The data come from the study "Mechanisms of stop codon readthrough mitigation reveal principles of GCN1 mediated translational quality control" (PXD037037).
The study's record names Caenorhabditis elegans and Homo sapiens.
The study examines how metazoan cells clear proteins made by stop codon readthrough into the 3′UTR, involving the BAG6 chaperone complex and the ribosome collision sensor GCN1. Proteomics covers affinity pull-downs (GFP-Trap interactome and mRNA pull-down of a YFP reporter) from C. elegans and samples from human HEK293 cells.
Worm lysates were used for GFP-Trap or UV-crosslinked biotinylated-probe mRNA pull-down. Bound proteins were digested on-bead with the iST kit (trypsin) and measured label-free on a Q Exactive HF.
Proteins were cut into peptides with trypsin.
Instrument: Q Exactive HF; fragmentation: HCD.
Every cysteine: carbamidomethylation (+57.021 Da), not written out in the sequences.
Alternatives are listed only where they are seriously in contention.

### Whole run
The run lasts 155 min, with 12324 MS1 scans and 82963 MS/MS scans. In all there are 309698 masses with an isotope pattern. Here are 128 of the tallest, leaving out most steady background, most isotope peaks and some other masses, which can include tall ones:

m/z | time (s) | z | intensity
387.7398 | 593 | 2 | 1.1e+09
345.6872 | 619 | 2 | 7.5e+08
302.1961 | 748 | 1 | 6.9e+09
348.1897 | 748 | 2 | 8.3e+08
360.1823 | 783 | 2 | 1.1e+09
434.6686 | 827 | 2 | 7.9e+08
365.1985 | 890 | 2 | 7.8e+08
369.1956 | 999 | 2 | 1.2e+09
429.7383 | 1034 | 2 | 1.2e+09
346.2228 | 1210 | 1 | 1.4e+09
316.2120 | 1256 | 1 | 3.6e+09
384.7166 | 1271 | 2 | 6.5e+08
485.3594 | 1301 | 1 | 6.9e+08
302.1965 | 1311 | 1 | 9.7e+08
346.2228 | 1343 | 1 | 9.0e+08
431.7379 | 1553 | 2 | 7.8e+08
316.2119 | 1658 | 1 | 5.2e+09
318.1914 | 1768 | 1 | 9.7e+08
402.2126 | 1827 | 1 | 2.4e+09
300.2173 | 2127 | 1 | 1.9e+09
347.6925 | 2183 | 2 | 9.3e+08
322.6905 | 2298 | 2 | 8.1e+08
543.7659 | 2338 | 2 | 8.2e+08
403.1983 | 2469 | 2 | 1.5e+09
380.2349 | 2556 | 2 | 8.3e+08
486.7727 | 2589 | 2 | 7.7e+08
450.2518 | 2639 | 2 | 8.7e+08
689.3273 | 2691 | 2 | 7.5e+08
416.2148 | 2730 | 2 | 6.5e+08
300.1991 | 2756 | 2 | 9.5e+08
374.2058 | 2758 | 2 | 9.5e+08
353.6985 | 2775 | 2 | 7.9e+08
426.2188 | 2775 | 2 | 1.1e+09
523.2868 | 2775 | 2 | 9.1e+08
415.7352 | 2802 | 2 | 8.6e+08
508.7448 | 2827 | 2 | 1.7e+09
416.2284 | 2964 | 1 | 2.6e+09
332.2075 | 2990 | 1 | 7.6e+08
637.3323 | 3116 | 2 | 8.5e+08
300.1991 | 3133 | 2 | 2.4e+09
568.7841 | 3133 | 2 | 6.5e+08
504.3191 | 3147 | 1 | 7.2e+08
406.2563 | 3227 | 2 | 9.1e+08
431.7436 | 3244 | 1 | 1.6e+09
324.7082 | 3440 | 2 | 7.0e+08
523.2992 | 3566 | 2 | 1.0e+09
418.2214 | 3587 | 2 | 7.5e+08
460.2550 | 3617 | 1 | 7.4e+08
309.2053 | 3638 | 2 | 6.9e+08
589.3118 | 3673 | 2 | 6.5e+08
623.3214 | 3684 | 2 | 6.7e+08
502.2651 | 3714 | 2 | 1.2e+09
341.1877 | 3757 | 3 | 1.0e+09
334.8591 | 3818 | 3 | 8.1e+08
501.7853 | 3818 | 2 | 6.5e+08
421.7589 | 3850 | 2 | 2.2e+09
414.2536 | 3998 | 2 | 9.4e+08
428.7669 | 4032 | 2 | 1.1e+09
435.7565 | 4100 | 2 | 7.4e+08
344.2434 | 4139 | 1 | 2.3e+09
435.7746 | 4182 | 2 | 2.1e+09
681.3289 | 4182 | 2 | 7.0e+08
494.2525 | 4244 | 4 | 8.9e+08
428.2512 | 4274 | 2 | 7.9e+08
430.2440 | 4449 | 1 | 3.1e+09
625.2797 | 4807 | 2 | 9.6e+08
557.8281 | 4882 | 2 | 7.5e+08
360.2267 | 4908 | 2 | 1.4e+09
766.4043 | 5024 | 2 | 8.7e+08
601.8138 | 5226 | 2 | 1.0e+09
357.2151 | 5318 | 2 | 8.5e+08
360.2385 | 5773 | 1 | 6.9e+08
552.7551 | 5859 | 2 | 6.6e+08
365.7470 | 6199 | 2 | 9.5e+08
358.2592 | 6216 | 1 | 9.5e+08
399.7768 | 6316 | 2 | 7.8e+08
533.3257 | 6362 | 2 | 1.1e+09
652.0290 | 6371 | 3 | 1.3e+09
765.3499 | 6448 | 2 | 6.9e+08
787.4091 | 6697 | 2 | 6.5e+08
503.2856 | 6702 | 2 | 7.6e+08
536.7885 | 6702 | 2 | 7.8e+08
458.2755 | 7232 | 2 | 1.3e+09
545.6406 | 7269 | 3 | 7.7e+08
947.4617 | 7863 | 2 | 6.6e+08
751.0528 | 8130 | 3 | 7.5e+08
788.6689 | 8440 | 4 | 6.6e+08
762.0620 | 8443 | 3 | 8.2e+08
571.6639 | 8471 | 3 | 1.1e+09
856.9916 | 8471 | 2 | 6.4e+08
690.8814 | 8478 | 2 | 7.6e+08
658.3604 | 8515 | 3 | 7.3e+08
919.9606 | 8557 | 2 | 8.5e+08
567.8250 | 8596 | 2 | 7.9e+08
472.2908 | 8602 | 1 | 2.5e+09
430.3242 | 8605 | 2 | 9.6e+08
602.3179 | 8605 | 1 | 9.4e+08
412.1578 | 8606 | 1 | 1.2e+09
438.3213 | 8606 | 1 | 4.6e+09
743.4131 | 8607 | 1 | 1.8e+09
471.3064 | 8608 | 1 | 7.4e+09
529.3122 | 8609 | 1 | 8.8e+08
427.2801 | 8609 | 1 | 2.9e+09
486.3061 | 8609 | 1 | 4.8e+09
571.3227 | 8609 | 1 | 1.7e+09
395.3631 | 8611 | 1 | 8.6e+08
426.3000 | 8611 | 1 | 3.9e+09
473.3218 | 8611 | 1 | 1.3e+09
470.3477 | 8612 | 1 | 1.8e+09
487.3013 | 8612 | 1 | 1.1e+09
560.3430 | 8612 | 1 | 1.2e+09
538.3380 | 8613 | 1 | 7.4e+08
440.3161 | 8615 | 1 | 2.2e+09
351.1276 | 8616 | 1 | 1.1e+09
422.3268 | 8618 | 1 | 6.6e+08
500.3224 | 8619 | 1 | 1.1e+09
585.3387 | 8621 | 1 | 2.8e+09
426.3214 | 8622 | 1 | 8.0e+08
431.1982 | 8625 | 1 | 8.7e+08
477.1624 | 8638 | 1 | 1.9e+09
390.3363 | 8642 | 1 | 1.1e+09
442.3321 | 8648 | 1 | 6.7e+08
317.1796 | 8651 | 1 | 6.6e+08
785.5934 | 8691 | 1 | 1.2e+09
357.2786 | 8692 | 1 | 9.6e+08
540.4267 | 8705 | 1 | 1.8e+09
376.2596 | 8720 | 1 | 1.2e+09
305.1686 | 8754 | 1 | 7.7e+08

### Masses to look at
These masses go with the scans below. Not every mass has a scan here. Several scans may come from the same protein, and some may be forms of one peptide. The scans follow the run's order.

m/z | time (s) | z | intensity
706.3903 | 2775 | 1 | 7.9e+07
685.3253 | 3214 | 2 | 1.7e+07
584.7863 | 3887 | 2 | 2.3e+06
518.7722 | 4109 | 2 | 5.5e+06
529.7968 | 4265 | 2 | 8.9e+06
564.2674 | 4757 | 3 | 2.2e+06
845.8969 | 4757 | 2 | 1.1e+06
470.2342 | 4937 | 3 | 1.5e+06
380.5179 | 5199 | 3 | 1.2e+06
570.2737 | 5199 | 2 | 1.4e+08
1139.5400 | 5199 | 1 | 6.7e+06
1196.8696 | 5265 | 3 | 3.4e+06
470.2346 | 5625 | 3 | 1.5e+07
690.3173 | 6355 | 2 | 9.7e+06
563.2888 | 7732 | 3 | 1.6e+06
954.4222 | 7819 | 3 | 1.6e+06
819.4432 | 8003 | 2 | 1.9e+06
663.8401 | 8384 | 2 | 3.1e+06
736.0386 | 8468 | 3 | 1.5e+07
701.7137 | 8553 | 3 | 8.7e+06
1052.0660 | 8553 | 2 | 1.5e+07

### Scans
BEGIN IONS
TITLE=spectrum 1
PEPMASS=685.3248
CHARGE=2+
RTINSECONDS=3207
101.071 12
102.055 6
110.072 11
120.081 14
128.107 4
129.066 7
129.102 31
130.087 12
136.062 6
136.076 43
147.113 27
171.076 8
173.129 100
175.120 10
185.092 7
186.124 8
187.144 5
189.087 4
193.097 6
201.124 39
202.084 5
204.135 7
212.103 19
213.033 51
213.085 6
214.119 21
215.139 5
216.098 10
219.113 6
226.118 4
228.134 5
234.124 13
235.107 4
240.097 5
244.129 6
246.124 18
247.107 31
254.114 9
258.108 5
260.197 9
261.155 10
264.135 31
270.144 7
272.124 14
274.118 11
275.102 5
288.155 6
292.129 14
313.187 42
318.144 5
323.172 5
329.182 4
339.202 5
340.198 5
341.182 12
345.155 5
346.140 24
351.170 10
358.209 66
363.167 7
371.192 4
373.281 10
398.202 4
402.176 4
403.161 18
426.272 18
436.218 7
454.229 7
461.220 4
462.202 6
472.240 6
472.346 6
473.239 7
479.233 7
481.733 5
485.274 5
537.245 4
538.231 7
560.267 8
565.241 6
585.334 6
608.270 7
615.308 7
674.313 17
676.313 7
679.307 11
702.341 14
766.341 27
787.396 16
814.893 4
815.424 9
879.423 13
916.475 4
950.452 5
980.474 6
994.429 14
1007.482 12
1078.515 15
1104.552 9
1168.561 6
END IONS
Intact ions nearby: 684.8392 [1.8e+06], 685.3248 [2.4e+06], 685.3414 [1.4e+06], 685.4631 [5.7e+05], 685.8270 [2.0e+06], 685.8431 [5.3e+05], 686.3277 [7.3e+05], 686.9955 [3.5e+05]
Potential peptides:
1. QYAGYLNSDPNK: 99%
From: Carboxypeptidase (CELE_Y16B4A.2, K8ESM2)
Matched peaks:
101.071 a1
129.102 y1-H2O
130.087 y1-NH3
136.076 imm Y
147.113 y1
244.129 y2-NH3
261.155 y2
264.135 a2
274.118 b2-H2O
275.102 b2-NH3
292.129 b2
340.198 y3-H2O
341.182 y3-NH3
345.155 b3-H2O
346.140 b3-NH3
358.209 y3
363.167 b3
402.176 b4-H2O
403.161 b4-NH3
473.239 y4
560.267 y5
565.241 b5-H2O
674.313 y6
676.313 prec-H2O²⁺
679.307 b6-NH3
787.396 y7
950.452 y8
994.429 b9-H2O
1007.482 y9
1078.515 y10

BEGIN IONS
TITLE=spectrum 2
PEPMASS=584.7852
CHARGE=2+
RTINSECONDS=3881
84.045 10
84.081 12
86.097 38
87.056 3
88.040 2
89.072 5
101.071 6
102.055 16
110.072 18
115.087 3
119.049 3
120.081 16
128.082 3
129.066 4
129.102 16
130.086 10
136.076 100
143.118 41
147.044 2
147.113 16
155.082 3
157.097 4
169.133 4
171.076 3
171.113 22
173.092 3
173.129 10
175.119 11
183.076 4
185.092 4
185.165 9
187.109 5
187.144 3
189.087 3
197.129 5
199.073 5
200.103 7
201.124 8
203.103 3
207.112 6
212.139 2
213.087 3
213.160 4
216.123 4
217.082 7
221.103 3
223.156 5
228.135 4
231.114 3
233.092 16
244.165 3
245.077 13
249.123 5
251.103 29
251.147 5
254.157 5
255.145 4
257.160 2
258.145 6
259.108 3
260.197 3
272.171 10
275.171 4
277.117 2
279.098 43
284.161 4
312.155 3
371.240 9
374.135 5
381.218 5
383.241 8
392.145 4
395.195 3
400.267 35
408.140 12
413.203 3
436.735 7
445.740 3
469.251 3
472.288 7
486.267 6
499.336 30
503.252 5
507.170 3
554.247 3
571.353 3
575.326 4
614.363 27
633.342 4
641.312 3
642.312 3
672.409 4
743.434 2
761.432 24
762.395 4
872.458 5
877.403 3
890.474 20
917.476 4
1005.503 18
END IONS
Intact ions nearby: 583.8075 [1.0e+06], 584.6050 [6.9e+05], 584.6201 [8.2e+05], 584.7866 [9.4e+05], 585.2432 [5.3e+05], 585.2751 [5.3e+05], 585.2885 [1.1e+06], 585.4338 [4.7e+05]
Potential peptides:
1. YDEFDVPRK: 99%
From: FIP (Fungus-Induced Protein) Related (CELE_ZK813.3, Q23604)
Matched peaks:
84.045 imm E-H2O
84.081 imm K-NH3
88.040 imm D
102.055 imm E
120.081 imm F
129.102 y1-H2O
130.086 y1-NH3
136.076 imm Y
147.113 y1
169.133 int. VP-CO
197.129 int. VP
217.082 int. DE-CO
245.077 int. DE
249.123 int. EF-CO
251.103 a2
259.108 int. EF-H2O
277.117 int. EF
279.098 b2
312.155 int. DVP
374.135 int. DEF-H2O
381.218 y6²⁺
383.241 y3-NH3
392.145 int. DEF
400.267 y3
408.140 b3
436.735 y7-H2O²⁺
445.740 y7²⁺
499.336 y4
503.252 y8²⁺
507.170 int. DEFD
614.363 y5
761.432 y6
872.458 y7-H2O
890.474 y7
1005.503 y8

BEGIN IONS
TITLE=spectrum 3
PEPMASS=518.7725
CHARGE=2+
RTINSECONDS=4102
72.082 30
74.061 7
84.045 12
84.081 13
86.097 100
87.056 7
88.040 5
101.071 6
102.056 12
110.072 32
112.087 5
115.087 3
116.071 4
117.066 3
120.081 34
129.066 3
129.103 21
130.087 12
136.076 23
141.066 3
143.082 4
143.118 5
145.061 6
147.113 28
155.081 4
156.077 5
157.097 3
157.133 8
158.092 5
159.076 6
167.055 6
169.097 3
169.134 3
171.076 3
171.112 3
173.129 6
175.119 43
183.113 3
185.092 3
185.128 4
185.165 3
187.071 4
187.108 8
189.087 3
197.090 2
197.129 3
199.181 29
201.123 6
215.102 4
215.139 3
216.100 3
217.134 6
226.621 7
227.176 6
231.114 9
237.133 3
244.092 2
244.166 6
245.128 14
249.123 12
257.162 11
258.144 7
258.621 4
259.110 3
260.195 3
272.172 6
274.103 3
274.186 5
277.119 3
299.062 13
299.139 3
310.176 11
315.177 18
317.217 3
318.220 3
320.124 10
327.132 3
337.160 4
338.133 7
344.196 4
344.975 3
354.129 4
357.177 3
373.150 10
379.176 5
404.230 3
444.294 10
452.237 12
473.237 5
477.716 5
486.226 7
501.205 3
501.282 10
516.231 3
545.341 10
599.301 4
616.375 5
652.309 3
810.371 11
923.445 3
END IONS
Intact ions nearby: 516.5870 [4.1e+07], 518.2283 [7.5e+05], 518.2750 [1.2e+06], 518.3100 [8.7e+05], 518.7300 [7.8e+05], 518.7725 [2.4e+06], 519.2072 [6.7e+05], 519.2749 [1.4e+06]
Potential peptides:
1. ILSSYYYK: 98%
From: Carboxypeptidase (CELE_Y16B4A.2, K8ESM2)
Matched peaks:
84.081 imm K-NH3
86.097 imm L/I
129.103 y1-H2O
130.087 y1-NH3
136.076 imm Y
147.113 y1
199.181 a2
227.176 b2
310.176 y2
320.124 int. SSY-H2O
338.133 int. SSY
473.237 y3
810.371 y6
923.445 y7

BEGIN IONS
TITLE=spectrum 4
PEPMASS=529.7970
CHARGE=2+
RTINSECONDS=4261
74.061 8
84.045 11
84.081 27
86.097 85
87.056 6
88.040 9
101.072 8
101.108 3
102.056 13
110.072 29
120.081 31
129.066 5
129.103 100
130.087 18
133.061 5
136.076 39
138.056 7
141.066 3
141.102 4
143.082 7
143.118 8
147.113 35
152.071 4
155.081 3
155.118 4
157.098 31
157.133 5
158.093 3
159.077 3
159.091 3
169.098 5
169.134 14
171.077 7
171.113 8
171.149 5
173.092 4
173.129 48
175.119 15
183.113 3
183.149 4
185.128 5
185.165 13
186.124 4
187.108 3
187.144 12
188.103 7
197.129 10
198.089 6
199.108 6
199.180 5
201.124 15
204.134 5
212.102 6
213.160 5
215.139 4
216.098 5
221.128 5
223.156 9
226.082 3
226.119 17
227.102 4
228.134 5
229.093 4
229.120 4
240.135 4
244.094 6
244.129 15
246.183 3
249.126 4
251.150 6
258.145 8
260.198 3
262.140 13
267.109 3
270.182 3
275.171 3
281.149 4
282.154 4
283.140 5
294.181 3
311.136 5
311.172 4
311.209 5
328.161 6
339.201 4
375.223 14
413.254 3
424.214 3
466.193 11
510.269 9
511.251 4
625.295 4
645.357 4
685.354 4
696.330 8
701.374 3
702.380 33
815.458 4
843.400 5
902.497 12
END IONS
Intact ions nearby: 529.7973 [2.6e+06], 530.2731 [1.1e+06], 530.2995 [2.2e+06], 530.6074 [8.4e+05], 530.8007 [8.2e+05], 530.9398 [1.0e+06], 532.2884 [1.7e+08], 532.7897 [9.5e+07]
Potential peptides:
1. GVSIGNGVIDK: 99%
From: Carboxypeptidase (CELE_Y16B4A.2, K8ESM2)
Matched peaks:
84.081 imm K-NH3
86.097 imm L/I
87.056 imm N
88.040 imm D
101.108 imm K
129.103 a2
130.087 y1-NH3
147.113 y1
157.098 b2
226.119 b3-H2O
229.093 int. GNG
240.135 int. SIG-H2O
244.129 b3
258.145 int. SIG
262.140 y2
270.182 int. GVI
328.161 int. GNGV
339.201 b4-H2O
375.223 y3
510.269 b6-H2O
511.251 b6-NH3
645.357 y6
685.354 y7-NH3
702.380 y7
815.458 y8
902.497 y9

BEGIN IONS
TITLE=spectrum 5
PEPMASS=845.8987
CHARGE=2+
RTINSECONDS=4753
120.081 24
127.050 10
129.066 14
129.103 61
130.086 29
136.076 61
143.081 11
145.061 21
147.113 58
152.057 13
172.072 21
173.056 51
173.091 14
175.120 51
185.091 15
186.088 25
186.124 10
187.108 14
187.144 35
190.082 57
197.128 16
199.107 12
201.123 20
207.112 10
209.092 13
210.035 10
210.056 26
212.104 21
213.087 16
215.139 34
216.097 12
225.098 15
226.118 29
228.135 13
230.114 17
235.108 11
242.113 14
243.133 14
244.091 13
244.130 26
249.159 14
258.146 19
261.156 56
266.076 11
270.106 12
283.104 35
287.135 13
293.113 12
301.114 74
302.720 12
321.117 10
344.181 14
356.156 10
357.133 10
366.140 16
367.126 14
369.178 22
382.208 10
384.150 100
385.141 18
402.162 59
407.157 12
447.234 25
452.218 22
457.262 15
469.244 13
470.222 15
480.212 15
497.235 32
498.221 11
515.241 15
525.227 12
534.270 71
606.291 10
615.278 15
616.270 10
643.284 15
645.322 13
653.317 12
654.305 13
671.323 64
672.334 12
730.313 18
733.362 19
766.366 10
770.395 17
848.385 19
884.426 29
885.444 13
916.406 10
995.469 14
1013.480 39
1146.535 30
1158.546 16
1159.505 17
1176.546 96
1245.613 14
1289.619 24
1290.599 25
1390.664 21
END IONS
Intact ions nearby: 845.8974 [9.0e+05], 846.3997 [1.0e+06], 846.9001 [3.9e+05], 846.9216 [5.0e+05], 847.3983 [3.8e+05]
Potential peptides:
1. DGQTLYENVHSWNK: 99%
From: Carboxypeptidase (CELE_Y16B4A.2, K8ESM2)
Matched peaks:
129.103 y1-H2O
130.086 y1-NH3
136.076 imm Y
145.061 a2
147.113 y1
173.056 b2
186.088 int. GQ
187.144 int. TL-CO
197.128 int. TL-H2O
212.104 int. QT-H2O
215.139 int. TL
216.097 int. EN-CO
225.098 int. HS
230.114 int. QT
244.091 int. EN
244.130 y2-NH3
261.156 y2
283.104 b3-H2O
287.135 int. GQT
293.113 int. YE
301.114 b3
384.150 b4-H2O
385.141 b4-NH3
402.162 b4
407.157 int. YEN
447.234 y3
497.235 b5-H2O
498.221 b5-NH3
515.241 b5
534.270 y4
645.322 y10²⁺
653.317 y5-H2O
654.305 y5-NH3
671.323 y5
770.395 y6
884.426 y7
995.469 y8-H2O
1013.480 y8
1158.546 y9-H2O
1159.505 y9-NH3
1176.546 y9
1289.619 y10
1390.664 y11

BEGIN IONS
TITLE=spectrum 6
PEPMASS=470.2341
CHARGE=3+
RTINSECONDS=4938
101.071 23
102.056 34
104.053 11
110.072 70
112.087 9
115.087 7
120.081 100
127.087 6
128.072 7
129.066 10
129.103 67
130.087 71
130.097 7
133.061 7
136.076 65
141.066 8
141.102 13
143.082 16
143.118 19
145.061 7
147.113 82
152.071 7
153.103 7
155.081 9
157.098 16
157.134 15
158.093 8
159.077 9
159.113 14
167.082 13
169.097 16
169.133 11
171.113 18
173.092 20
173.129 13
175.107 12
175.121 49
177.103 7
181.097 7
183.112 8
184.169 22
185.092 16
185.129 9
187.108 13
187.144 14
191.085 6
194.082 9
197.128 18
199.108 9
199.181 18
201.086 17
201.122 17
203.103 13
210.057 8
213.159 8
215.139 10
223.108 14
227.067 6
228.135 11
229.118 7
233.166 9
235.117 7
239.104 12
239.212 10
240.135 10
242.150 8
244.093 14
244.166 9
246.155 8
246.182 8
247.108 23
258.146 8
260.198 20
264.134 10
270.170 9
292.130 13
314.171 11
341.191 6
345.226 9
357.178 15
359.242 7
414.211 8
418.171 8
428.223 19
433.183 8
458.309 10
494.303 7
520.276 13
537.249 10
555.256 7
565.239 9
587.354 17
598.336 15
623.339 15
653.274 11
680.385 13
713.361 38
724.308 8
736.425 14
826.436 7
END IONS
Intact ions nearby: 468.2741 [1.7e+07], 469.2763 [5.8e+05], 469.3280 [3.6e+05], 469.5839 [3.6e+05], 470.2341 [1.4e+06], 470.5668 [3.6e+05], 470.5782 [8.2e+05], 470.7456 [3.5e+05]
Potential peptides:
1. QYSGFLDGLSGHK: 99%
From: Carboxypeptidase (CELE_Y16B4A.2, K8ESM2)
Matched peaks:
101.071 a1
110.072 imm H
120.081 imm F
129.103 y1-H2O
130.087 y1-NH3
136.076 imm Y
147.113 y1
240.135 int. GLS-H2O
258.146 int. GLS
264.134 a2
292.130 b2
341.191 y3
357.178 y7²⁺
418.171 b4-H2O
428.223 y4
565.239 b5-H2O
598.336 y6
713.361 y7
826.436 y8

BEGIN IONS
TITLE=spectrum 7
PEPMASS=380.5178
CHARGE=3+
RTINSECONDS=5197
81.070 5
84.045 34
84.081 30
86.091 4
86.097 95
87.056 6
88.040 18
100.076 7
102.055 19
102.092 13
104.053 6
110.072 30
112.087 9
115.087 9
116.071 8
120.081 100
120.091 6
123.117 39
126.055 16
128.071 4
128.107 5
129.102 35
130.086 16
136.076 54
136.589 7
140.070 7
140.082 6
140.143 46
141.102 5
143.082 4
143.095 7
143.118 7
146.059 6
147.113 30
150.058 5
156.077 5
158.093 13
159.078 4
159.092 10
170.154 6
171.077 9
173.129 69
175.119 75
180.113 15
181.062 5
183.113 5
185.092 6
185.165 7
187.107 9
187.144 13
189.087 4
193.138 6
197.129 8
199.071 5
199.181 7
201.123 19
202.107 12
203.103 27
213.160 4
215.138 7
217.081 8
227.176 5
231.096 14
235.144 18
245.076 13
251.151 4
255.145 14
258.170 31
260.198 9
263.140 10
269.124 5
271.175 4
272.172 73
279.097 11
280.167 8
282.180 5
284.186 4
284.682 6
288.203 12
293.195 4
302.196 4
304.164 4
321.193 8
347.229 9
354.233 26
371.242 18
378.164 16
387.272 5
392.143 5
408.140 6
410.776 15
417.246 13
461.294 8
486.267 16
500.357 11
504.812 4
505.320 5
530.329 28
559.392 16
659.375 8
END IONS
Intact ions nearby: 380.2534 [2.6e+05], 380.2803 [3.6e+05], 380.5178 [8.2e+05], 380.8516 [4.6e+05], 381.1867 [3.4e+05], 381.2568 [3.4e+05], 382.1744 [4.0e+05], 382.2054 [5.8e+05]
Potential peptides:
1. VYDEFDVPR: 98%
From: FIP (Fungus-Induced Protein) Related (CELE_ZK813.3, Q23604)
Matched peaks:
84.045 imm E-H2O
88.040 imm D
102.055 imm E
112.087 imm R-NH3
120.081 imm F
136.076 imm Y
136.589 y2²⁺
158.093 y1-NH3
175.119 y1
235.144 a2
255.145 y2-NH3
263.140 b2
272.172 y2
371.242 y3
378.164 b3
392.143 int. DEF
408.140 int. YDE
486.267 y4

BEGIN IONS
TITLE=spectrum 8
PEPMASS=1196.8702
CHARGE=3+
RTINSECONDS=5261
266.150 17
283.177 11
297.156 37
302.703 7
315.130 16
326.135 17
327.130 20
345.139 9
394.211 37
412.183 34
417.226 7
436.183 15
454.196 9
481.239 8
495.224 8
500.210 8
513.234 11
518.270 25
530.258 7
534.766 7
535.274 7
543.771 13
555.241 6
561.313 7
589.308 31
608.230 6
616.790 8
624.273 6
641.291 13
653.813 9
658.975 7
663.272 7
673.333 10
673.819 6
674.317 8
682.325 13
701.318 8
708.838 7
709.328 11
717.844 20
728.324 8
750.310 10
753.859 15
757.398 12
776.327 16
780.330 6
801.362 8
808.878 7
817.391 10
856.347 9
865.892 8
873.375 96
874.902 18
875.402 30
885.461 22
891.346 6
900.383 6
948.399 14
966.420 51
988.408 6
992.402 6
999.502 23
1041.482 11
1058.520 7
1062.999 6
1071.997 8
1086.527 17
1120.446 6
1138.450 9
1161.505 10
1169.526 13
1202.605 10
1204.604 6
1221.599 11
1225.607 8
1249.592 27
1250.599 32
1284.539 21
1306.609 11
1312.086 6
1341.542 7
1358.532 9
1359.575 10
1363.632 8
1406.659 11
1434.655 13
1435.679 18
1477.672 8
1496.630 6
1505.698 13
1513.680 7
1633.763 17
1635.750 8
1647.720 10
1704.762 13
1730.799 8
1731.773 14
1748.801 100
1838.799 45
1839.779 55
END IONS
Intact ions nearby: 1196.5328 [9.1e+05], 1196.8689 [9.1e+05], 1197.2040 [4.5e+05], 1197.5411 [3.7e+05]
Potential peptides:
1. TPYRAPAQNSYGGAAQDPPAQSGYGDPAQDTQSGY at M+2: 98%
From: FIP (Fungus-Induced Protein) Related (CELE_ZK813.3, Q23604)
Matched peaks:
266.150 int. PPA
297.156 int. PAQ
315.130 int. AQD
326.135 y3
327.130 int. QDT-H2O
345.139 int. QDT
394.211 int. PPAQ
412.183 int. AQDP
417.226 int. PYR
436.183 y4-H2O
454.196 y4
481.239 int. PPAQS
513.234 int. PAQDT
518.270 b4
534.766 b10-H2O²⁺
543.771 b10²⁺
555.241 y5
561.313 a5
589.308 b5
616.790 b11-NH3²⁺
641.291 int. PAQDTQ
653.813 b12²⁺
673.819 b13-NH3²⁺
674.317 b13-NH3²⁺ isotope
682.325 b13²⁺
708.838 b14-H2O²⁺
709.328 b14-NH3²⁺
717.844 b14²⁺
757.398 b7
780.330 y7-H2O
808.878 b16-NH3²⁺
817.391 b16²⁺
865.892 b17-H2O²⁺
874.902 b17²⁺
875.402 b17²⁺ isotope
885.461 b8
948.399 y9-H2O
966.420 y9
999.502 b9
1062.999 b21-NH3²⁺
1086.527 b10
1120.446 y11-H2O
1138.450 y11
1221.599 a11
1249.592 b11
1250.599 b11 isotope
1306.609 b12
1341.542 y13-NH3
1358.532 y13
1363.632 b13
1434.655 b14
1505.698 b15
1633.763 b16
1730.799 b17-H2O
1731.773 b17-NH3
1748.801 b17
1838.799 y18

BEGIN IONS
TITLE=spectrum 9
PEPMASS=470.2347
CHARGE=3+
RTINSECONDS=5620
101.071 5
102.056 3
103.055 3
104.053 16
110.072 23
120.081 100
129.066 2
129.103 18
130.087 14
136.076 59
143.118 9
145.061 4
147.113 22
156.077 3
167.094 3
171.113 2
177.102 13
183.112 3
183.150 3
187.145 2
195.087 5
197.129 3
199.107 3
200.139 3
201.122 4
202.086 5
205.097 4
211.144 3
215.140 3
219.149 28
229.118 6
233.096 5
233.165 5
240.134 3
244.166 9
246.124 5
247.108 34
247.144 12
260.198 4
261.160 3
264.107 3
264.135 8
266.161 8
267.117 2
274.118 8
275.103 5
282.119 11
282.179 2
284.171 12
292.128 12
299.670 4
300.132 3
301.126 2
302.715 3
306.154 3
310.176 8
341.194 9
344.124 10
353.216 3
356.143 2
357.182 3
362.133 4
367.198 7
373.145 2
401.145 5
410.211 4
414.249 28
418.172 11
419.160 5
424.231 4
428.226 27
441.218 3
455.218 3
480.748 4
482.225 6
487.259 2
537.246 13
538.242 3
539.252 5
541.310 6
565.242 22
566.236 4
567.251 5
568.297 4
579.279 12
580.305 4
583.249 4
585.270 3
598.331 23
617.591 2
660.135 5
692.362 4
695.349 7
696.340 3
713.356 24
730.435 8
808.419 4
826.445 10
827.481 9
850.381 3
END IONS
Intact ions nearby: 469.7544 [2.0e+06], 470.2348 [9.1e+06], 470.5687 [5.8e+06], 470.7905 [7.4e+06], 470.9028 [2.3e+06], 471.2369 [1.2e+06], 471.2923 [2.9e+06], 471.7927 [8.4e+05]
The same precursor as scan 6, but 11 min later. Shared peaks include that scan's b2, y1, y3, y4, y6, y7, y7²⁺ and y8.
Potential peptides:
1. QYSGFLDGLSGHK: 99%
From: Carboxypeptidase (CELE_Y16B4A.2, K8ESM2)
Matched peaks:
101.071 a1
110.072 imm H
120.081 imm F
129.103 y1-H2O
130.087 y1-NH3
136.076 imm Y
143.118 int. GL-CO
145.061 int. SG
147.113 y1
167.094 int. GH-CO
171.113 int. GL
177.102 int. GF-CO
183.112 int. LS-H2O
195.087 int. GH
201.122 int. LS
205.097 int. GF
229.118 int. LD
233.165 int. FL-CO
261.160 int. FL
264.107 int. SGH-H2O
264.135 a2
266.161 y2-H2O
274.118 b2-H2O
275.103 b2-NH3
282.119 int. SGH
284.171 y2
292.128 b2
299.670 y6²⁺
341.194 y3
357.182 y7²⁺
362.133 b3-NH3
410.211 y4-H2O
418.172 b4-H2O
419.160 b4-NH3
428.226 y4
487.259 y9²⁺
541.310 y5
565.242 b5-H2O
583.249 b5
598.331 y6
695.349 y7-H2O
696.340 b6
713.356 y7
826.445 y8
850.381 b8-H2O

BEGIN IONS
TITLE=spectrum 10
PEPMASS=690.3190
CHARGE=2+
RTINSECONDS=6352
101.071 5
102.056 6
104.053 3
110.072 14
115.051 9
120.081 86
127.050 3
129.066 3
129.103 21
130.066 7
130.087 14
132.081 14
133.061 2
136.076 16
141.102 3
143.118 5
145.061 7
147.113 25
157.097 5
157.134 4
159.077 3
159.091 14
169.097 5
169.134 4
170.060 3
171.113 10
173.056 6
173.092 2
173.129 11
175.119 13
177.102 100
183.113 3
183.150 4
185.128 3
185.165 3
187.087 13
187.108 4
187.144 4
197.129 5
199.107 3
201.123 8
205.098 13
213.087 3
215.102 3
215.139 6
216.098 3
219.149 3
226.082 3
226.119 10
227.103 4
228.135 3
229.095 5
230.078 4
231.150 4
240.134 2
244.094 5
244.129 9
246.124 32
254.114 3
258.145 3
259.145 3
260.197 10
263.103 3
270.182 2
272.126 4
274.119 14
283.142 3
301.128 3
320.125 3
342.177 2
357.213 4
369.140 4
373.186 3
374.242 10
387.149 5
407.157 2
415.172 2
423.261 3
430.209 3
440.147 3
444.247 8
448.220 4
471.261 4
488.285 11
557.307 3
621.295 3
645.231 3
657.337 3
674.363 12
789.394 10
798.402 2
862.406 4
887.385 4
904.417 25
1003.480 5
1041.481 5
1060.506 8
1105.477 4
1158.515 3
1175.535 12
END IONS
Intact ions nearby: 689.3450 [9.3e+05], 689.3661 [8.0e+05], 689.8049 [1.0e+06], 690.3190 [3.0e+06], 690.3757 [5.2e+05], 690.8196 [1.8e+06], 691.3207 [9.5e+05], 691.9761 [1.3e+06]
Potential peptides:
1. GFN[Deamidated]GVDDWNNLK: 90%
From: Carboxypeptidase (CELE_Y16B4A.2, K8ESM2)
Matched peaks:
120.081 imm F
129.103 y1-H2O
130.087 y1-NH3
145.061 int. N[Deamidated]G-CO
147.113 y1
157.097 int. GV
159.091 imm W
173.056 int. N[Deamidated]G
177.102 a2
187.087 b2-H2O
187.108 int. VD-CO
205.098 b2
215.102 int. VD
228.135 int. NL
229.095 int. NN
260.197 y2
263.103 int. FN[Deamidated]
272.126 int. N[Deamidated]GV
301.128 int. WN
320.125 b3
342.177 int. NNL
357.213 y3-NH3
374.242 y3
387.149 int. N[Deamidated]GVD
415.172 int. WNN
471.261 y4-NH3
488.285 y4
657.337 y5-NH3
674.363 y5
789.394 y6
887.385 y7-NH3
904.417 y7
1003.480 y8
1060.506 y9
1158.515 y10-NH3
1175.535 y10

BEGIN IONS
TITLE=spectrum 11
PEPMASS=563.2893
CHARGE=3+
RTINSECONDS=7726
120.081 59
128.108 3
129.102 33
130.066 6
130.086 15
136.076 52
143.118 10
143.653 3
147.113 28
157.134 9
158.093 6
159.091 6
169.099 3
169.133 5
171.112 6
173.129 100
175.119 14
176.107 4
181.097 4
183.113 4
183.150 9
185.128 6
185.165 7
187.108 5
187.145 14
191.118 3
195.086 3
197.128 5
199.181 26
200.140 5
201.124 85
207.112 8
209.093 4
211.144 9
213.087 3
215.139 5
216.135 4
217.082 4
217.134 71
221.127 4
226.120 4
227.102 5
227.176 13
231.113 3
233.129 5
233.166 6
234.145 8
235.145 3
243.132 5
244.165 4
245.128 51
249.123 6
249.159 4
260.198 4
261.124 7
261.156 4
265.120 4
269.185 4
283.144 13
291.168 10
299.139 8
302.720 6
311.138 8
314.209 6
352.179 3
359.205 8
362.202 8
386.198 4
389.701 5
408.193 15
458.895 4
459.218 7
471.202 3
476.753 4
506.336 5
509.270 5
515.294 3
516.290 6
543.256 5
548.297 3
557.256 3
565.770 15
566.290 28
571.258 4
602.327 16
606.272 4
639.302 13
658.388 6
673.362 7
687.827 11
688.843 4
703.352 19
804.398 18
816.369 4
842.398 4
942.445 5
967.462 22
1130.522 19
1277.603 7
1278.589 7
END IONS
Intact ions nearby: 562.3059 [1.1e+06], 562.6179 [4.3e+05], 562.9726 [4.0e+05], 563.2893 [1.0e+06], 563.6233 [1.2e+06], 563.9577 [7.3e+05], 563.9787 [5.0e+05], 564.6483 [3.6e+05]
Potential peptides:
1. SLIPFYYTHGFAGSK: 99%
From: Carboxypeptidase (CELE_Y16B4A.2, K8ESM2)
Matched peaks:
120.081 imm F
129.102 y1-H2O
130.086 y1-NH3
136.076 imm Y
147.113 y1
173.129 a2
183.113 b2-H2O
183.150 int. IP-CO
195.086 int. HG
199.181 int. LI-CO
201.124 b2
211.144 int. IP
216.135 y2-H2O
217.134 int. PF-CO
227.176 int. LI
234.145 y2
245.128 int. PF
265.120 int. YT
283.144 int. FY-CO
291.168 y3
311.138 int. FY
314.209 b3
352.179 y7²⁺
362.202 y4
408.193 int. PFY
509.270 y5
557.256 y10-NH3²⁺
565.770 y10²⁺
566.290 y6
571.258 int. PFYY
639.302 y11²⁺
687.827 y12²⁺
703.352 y7
804.398 y8
967.462 y9
1130.522 y10
1277.603 y11

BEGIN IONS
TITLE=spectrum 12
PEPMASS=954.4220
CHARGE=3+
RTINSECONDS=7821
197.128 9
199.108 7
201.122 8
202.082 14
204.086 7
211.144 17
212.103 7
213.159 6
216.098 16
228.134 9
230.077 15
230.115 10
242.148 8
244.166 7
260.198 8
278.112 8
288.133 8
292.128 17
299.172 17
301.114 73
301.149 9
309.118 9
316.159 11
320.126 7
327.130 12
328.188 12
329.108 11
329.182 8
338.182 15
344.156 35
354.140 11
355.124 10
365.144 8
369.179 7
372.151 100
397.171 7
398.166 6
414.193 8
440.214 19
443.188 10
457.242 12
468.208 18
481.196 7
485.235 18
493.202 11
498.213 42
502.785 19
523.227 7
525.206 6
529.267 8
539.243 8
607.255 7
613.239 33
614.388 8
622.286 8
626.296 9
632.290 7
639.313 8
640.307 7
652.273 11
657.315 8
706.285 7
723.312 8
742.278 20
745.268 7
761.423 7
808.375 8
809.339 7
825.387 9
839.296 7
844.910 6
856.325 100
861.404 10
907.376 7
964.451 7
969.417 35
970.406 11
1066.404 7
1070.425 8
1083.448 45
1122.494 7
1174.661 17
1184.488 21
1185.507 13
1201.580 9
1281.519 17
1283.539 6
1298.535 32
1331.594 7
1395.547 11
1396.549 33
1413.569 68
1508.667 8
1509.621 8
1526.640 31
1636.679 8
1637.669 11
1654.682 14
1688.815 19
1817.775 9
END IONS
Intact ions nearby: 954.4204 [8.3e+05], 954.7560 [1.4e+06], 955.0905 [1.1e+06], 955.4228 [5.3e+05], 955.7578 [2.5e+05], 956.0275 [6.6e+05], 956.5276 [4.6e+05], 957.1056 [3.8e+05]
Potential peptides:
1. ADNAIATWSNYQIDNTNINEDCYR: 99%
From: Carboxypeptidase (CELE_Y16B4A.2, K8ESM2)
Matched peaks:
202.082 int. SN
216.098 int. NT
228.134 int. NI
230.077 int. DN
242.148 int. QI
278.112 int. NY
288.133 int. TW
292.128 int. YQ
299.172 int. NAI
301.114 b3
329.182 int. TNI
338.182 y2
344.156 a4
354.140 b4-H2O
355.124 b4-NH3
365.144 int. SNY
372.151 b4
457.242 a5
468.208 b5-NH3
485.235 b5
493.202 int. SNYQ
498.213 y3
539.243 b6-NH3
613.239 y4
639.313 b7-H2O
657.315 b7
742.278 y5
825.387 b8-H2O
839.296 y6-NH3
856.325 y6
969.417 y7
1083.448 y8
1184.488 y9
1281.519 y10-NH3
1298.535 y10
1395.547 y11-H2O
1396.549 y11-NH3
1413.569 y11
1509.621 y12-NH3
1526.640 y12
1636.679 y13-H2O
1637.669 y13-NH3
1817.775 y14

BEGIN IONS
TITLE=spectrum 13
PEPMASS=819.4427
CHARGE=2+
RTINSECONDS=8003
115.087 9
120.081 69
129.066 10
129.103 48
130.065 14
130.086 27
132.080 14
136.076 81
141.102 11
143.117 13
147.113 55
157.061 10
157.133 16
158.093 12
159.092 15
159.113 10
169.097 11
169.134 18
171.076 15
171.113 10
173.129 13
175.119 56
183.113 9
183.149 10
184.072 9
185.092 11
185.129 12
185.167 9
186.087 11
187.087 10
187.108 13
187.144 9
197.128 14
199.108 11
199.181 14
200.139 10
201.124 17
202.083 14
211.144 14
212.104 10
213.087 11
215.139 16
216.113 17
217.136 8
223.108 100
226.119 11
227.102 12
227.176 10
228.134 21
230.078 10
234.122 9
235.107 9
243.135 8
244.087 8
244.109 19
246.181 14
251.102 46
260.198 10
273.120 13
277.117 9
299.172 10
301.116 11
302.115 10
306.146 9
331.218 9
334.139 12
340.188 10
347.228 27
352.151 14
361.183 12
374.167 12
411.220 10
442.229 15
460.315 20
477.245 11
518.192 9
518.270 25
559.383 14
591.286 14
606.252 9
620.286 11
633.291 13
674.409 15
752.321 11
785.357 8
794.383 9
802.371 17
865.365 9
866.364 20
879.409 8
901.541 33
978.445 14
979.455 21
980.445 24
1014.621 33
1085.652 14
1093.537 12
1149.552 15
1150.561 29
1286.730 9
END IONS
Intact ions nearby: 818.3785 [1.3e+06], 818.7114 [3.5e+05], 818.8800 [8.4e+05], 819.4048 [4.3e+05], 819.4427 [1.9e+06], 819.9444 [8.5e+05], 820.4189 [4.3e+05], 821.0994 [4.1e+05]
Potential peptides:
1. SYTSNAINIDVLTVK: 99%
From: Carboxypeptidase (CELE_Y16B4A.2, K8ESM2)
Matched peaks:
129.103 y1-H2O
130.086 y1-NH3
136.076 imm Y
147.113 y1
223.108 a2
246.181 y2
251.102 b2
273.120 int. SNA
299.172 int. NAI
334.139 b3-H2O
347.228 y3
352.151 b3
374.167 int. TSNA
442.229 int. NIDV
460.315 y4
559.383 y5
606.252 b6-H2O
674.409 y6
901.541 y8
1014.621 y9
1085.652 y10
1286.730 y12

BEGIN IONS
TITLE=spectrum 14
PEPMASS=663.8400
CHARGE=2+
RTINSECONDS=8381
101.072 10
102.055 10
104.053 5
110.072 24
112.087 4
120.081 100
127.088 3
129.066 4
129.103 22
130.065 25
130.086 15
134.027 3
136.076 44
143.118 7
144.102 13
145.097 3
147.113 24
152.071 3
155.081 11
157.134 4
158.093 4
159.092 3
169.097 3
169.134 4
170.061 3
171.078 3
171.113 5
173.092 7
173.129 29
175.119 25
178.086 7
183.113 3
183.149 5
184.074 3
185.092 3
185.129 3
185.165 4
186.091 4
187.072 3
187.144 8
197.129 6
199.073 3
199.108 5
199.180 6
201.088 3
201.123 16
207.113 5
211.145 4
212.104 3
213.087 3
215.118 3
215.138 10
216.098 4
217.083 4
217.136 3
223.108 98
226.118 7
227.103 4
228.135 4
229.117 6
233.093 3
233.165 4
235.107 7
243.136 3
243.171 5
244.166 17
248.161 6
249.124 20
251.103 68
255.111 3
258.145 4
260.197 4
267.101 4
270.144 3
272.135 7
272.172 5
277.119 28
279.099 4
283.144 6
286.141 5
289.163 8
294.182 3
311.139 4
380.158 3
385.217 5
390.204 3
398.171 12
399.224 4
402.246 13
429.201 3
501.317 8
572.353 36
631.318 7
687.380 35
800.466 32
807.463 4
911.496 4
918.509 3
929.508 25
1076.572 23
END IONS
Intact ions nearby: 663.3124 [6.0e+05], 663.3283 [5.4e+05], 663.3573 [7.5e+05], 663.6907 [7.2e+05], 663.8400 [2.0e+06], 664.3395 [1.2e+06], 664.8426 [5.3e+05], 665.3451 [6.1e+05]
Potential peptides:
1. SYFELDAVLNR: 99%
From: Carboxypeptidase (CELE_Y16B4A.2, K8ESM2)
Matched peaks:
102.055 imm E
112.087 imm R-NH3
120.081 imm F
136.076 imm Y
143.118 int. AV-CO
158.093 y1-NH3
171.113 int. AV
175.119 y1
187.072 int. DA
201.123 int. LD-CO
215.138 int. EL-CO
223.108 a2
228.135 int. LN
229.117 int. LD
233.093 b2-H2O
243.136 int. EL
249.124 int. FE-CO
251.103 b2
272.135 y2-NH3
277.119 int. FE
283.144 int. YF-CO
286.141 int. DAV
289.163 y2
311.139 int. YF
380.158 b3-H2O
385.217 y3-NH3
390.204 int. FEL
398.171 b3
399.224 int. LDAV
402.246 y3
429.201 int. ELDA
501.317 y4
572.353 y5
687.380 y6
800.466 y7
911.496 y8-H2O
929.508 y8
1076.572 y9

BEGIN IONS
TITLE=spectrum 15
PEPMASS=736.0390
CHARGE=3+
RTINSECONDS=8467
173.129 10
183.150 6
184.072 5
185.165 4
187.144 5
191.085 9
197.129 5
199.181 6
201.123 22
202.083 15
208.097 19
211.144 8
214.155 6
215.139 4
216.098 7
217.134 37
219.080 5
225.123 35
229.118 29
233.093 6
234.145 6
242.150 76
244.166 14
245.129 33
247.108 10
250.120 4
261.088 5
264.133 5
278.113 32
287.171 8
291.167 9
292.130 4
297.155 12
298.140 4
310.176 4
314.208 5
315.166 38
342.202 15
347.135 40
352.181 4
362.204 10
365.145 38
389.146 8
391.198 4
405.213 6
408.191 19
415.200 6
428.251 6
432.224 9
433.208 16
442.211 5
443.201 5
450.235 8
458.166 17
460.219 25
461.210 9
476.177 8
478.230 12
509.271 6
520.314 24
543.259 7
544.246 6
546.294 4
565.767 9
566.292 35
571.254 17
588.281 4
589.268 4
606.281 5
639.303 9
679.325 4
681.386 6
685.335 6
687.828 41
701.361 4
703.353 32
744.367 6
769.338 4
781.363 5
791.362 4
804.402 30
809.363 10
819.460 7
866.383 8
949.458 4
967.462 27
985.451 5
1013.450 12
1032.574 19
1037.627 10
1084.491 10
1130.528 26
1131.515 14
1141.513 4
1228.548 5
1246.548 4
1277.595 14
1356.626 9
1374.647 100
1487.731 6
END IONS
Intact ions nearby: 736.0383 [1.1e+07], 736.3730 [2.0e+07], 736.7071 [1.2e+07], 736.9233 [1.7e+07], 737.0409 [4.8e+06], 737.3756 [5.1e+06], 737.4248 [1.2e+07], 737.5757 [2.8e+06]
Against scan 11, the neutral mass is about 518.25 Da heavier. Recurring here: scan 11's y7²⁺, y8, y9, y10, y10²⁺, y11, y11²⁺ and y12²⁺.
Potential peptides:
1. LQYNSLIPFYYTHGFAGSK: 99%
From: Carboxypeptidase (CELE_Y16B4A.2, K8ESM2)
Matched peaks:
214.155 a2
216.098 int. AGS
225.123 b2-NH3
234.145 y2
242.150 b2
291.167 y3
297.155 int. NSL-H2O
314.208 int. SLI
315.166 int. NSL
347.135 int. YNS-H2O
352.181 y7²⁺
362.204 y4
365.145 int. YNS
405.213 b3
408.191 int. PFY
428.251 int. NSLI
443.201 int. THGF
478.230 int. YNSL
509.271 y5
565.767 y10²⁺
566.292 y6
571.254 int. PFYY
588.281 b5-H2O
589.268 b5-NH3
606.281 b5
639.303 y11²⁺
685.335 y7-H2O
687.828 y12²⁺
701.361 b6-H2O
703.353 y7
744.367 y13²⁺
804.402 y8
809.363 int. PFYYTH
949.458 y9-H2O
967.462 y9
1130.528 y10
1277.595 y11
1356.626 y12-H2O
1374.647 y12
1487.731 y13

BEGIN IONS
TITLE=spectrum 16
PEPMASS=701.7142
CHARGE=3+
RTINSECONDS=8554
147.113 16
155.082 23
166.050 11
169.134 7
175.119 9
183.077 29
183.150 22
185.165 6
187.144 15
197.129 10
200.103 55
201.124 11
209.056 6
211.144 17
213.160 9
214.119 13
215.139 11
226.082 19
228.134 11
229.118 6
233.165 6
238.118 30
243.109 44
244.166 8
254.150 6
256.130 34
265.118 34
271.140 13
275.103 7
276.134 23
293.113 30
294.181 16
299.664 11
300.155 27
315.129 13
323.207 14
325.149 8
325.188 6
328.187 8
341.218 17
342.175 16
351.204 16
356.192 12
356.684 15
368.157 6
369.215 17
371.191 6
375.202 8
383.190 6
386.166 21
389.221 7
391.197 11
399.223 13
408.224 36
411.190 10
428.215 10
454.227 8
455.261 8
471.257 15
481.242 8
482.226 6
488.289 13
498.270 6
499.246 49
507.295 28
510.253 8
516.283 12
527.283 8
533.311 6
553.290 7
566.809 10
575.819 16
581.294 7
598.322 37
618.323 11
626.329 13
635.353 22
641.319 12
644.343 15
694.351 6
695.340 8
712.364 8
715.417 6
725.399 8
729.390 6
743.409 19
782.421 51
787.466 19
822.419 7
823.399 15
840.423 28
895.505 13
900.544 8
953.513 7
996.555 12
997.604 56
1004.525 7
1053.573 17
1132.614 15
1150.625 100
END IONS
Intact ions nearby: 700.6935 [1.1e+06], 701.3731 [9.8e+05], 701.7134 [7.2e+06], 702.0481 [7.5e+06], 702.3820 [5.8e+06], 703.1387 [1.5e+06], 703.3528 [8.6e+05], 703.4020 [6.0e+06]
Potential peptides:
1. AQADLVNQLPGTIFQVNFK: 99%
From: Carboxypeptidase (CELE_Y16B4A.2, K8ESM2)
Matched peaks:
147.113 y1
155.082 int. PG
183.077 b2-NH3
183.150 int. LP-CO
185.165 int. LV-CO
187.144 int. TI-CO
197.129 int. TI-H2O
200.103 b2
201.124 int. DL-CO
211.144 int. LP
213.160 int. LV
214.119 int. VN
215.139 int. TI
228.134 int. QV
229.118 int. DL
238.118 int. PGT-H2O
243.109 int. NQ
254.150 y4²⁺
256.130 int. PGT
271.140 b3
276.134 int. FQ
294.181 y2
300.155 int. ADL
315.129 int. QAD
328.187 int. DLV
342.175 int. VNQ
356.192 int. NQL
368.157 b4-H2O
369.215 int. LPGT
375.202 int. FQV
386.166 b4
389.221 int. IFQ
391.197 y3-NH3
399.223 int. ADLV
408.224 y3
428.215 int. QADL
455.261 int. LVNQ
471.257 a5
481.242 b5-H2O
482.226 b5-NH3
488.289 int. IFQV
499.246 b5
507.295 y4
516.283 int. PGTIF
527.283 y9²⁺
566.809 y10-H2O²⁺
575.819 y10²⁺
581.294 b6-NH3
598.322 b6
618.323 y5-NH3
635.353 y5
644.343 int. PGTIFQ
694.351 b7-H2O
695.340 b7-NH3
712.364 b7
782.421 y6
822.419 b8-H2O
823.399 b8-NH3
840.423 b8
895.505 y7
953.513 b9
996.555 y8
1053.573 y9
1132.614 y10-H2O
1150.625 y10

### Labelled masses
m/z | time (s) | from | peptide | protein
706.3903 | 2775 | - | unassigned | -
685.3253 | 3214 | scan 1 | QYAGYLNSDPNK | Carboxypeptidase (K8ESM2)
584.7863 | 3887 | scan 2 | YDEFDVPRK | FIP (Fungus-Induced Protein) Related (Q23604)
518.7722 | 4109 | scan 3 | ILSSYYYK | Carboxypeptidase (K8ESM2)
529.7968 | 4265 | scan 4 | GVSIGNGVIDK | Carboxypeptidase (K8ESM2)
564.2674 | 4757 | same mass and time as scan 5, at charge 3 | DGQTLYENVHSWNK | Carboxypeptidase (K8ESM2)
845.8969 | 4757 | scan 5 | DGQTLYENVHSWNK | Carboxypeptidase (K8ESM2)
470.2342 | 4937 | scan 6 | QYSGFLDGLSGHK | Carboxypeptidase (K8ESM2)
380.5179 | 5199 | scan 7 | VYDEFDVPR | FIP (Fungus-Induced Protein) Related (Q23604)
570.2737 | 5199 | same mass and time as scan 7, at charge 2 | VYDEFDVPR | FIP (Fungus-Induced Protein) Related (Q23604)
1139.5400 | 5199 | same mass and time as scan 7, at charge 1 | VYDEFDVPR | FIP (Fungus-Induced Protein) Related (Q23604)
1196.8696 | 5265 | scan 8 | TPYRAPAQNSYGGAAQDPPAQSGYGDPAQDTQSGY at M+2 | FIP (Fungus-Induced Protein) Related (Q23604)
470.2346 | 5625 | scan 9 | QYSGFLDGLSGHK | Carboxypeptidase (K8ESM2)
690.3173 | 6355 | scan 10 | GFN[Deamidated]GVDDWNNLK | Carboxypeptidase (K8ESM2)
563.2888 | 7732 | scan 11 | SLIPFYYTHGFAGSK | Carboxypeptidase (K8ESM2)
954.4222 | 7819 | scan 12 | ADNAIATWSNYQIDNTNINEDCYR | Carboxypeptidase (K8ESM2)
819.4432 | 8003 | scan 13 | SYTSNAINIDVLTVK | Carboxypeptidase (K8ESM2)
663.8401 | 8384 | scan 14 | SYFELDAVLNR | Carboxypeptidase (K8ESM2)
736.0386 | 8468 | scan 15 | LQYNSLIPFYYTHGFAGSK | Carboxypeptidase (K8ESM2)
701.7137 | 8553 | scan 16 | AQADLVNQLPGTIFQVNFK | Carboxypeptidase (K8ESM2)
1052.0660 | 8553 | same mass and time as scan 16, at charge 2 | AQADLVNQLPGTIFQVNFK | Carboxypeptidase (K8ESM2)

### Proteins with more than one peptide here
- Scans 1, 3, 4, 5, 6, 9, 10, 11, 12, 13, 14, 15 and 16: 12 peptides of Carboxypeptidase (CELE_Y16B4A.2, K8ESM2). These scans cover residues 29-59, 221-239, 270-293, 587-600, 875-893, 1283-1294, 1620-1632, 1778-1788 and 2024-2038 of its 2161 residues.
- Scans 2, 7 and 8: 3 peptides of FIP (Fungus-Induced Protein) Related (CELE_ZK813.3, Q23604). These scans cover residues 57-66 and 123-157 of its 157 residues.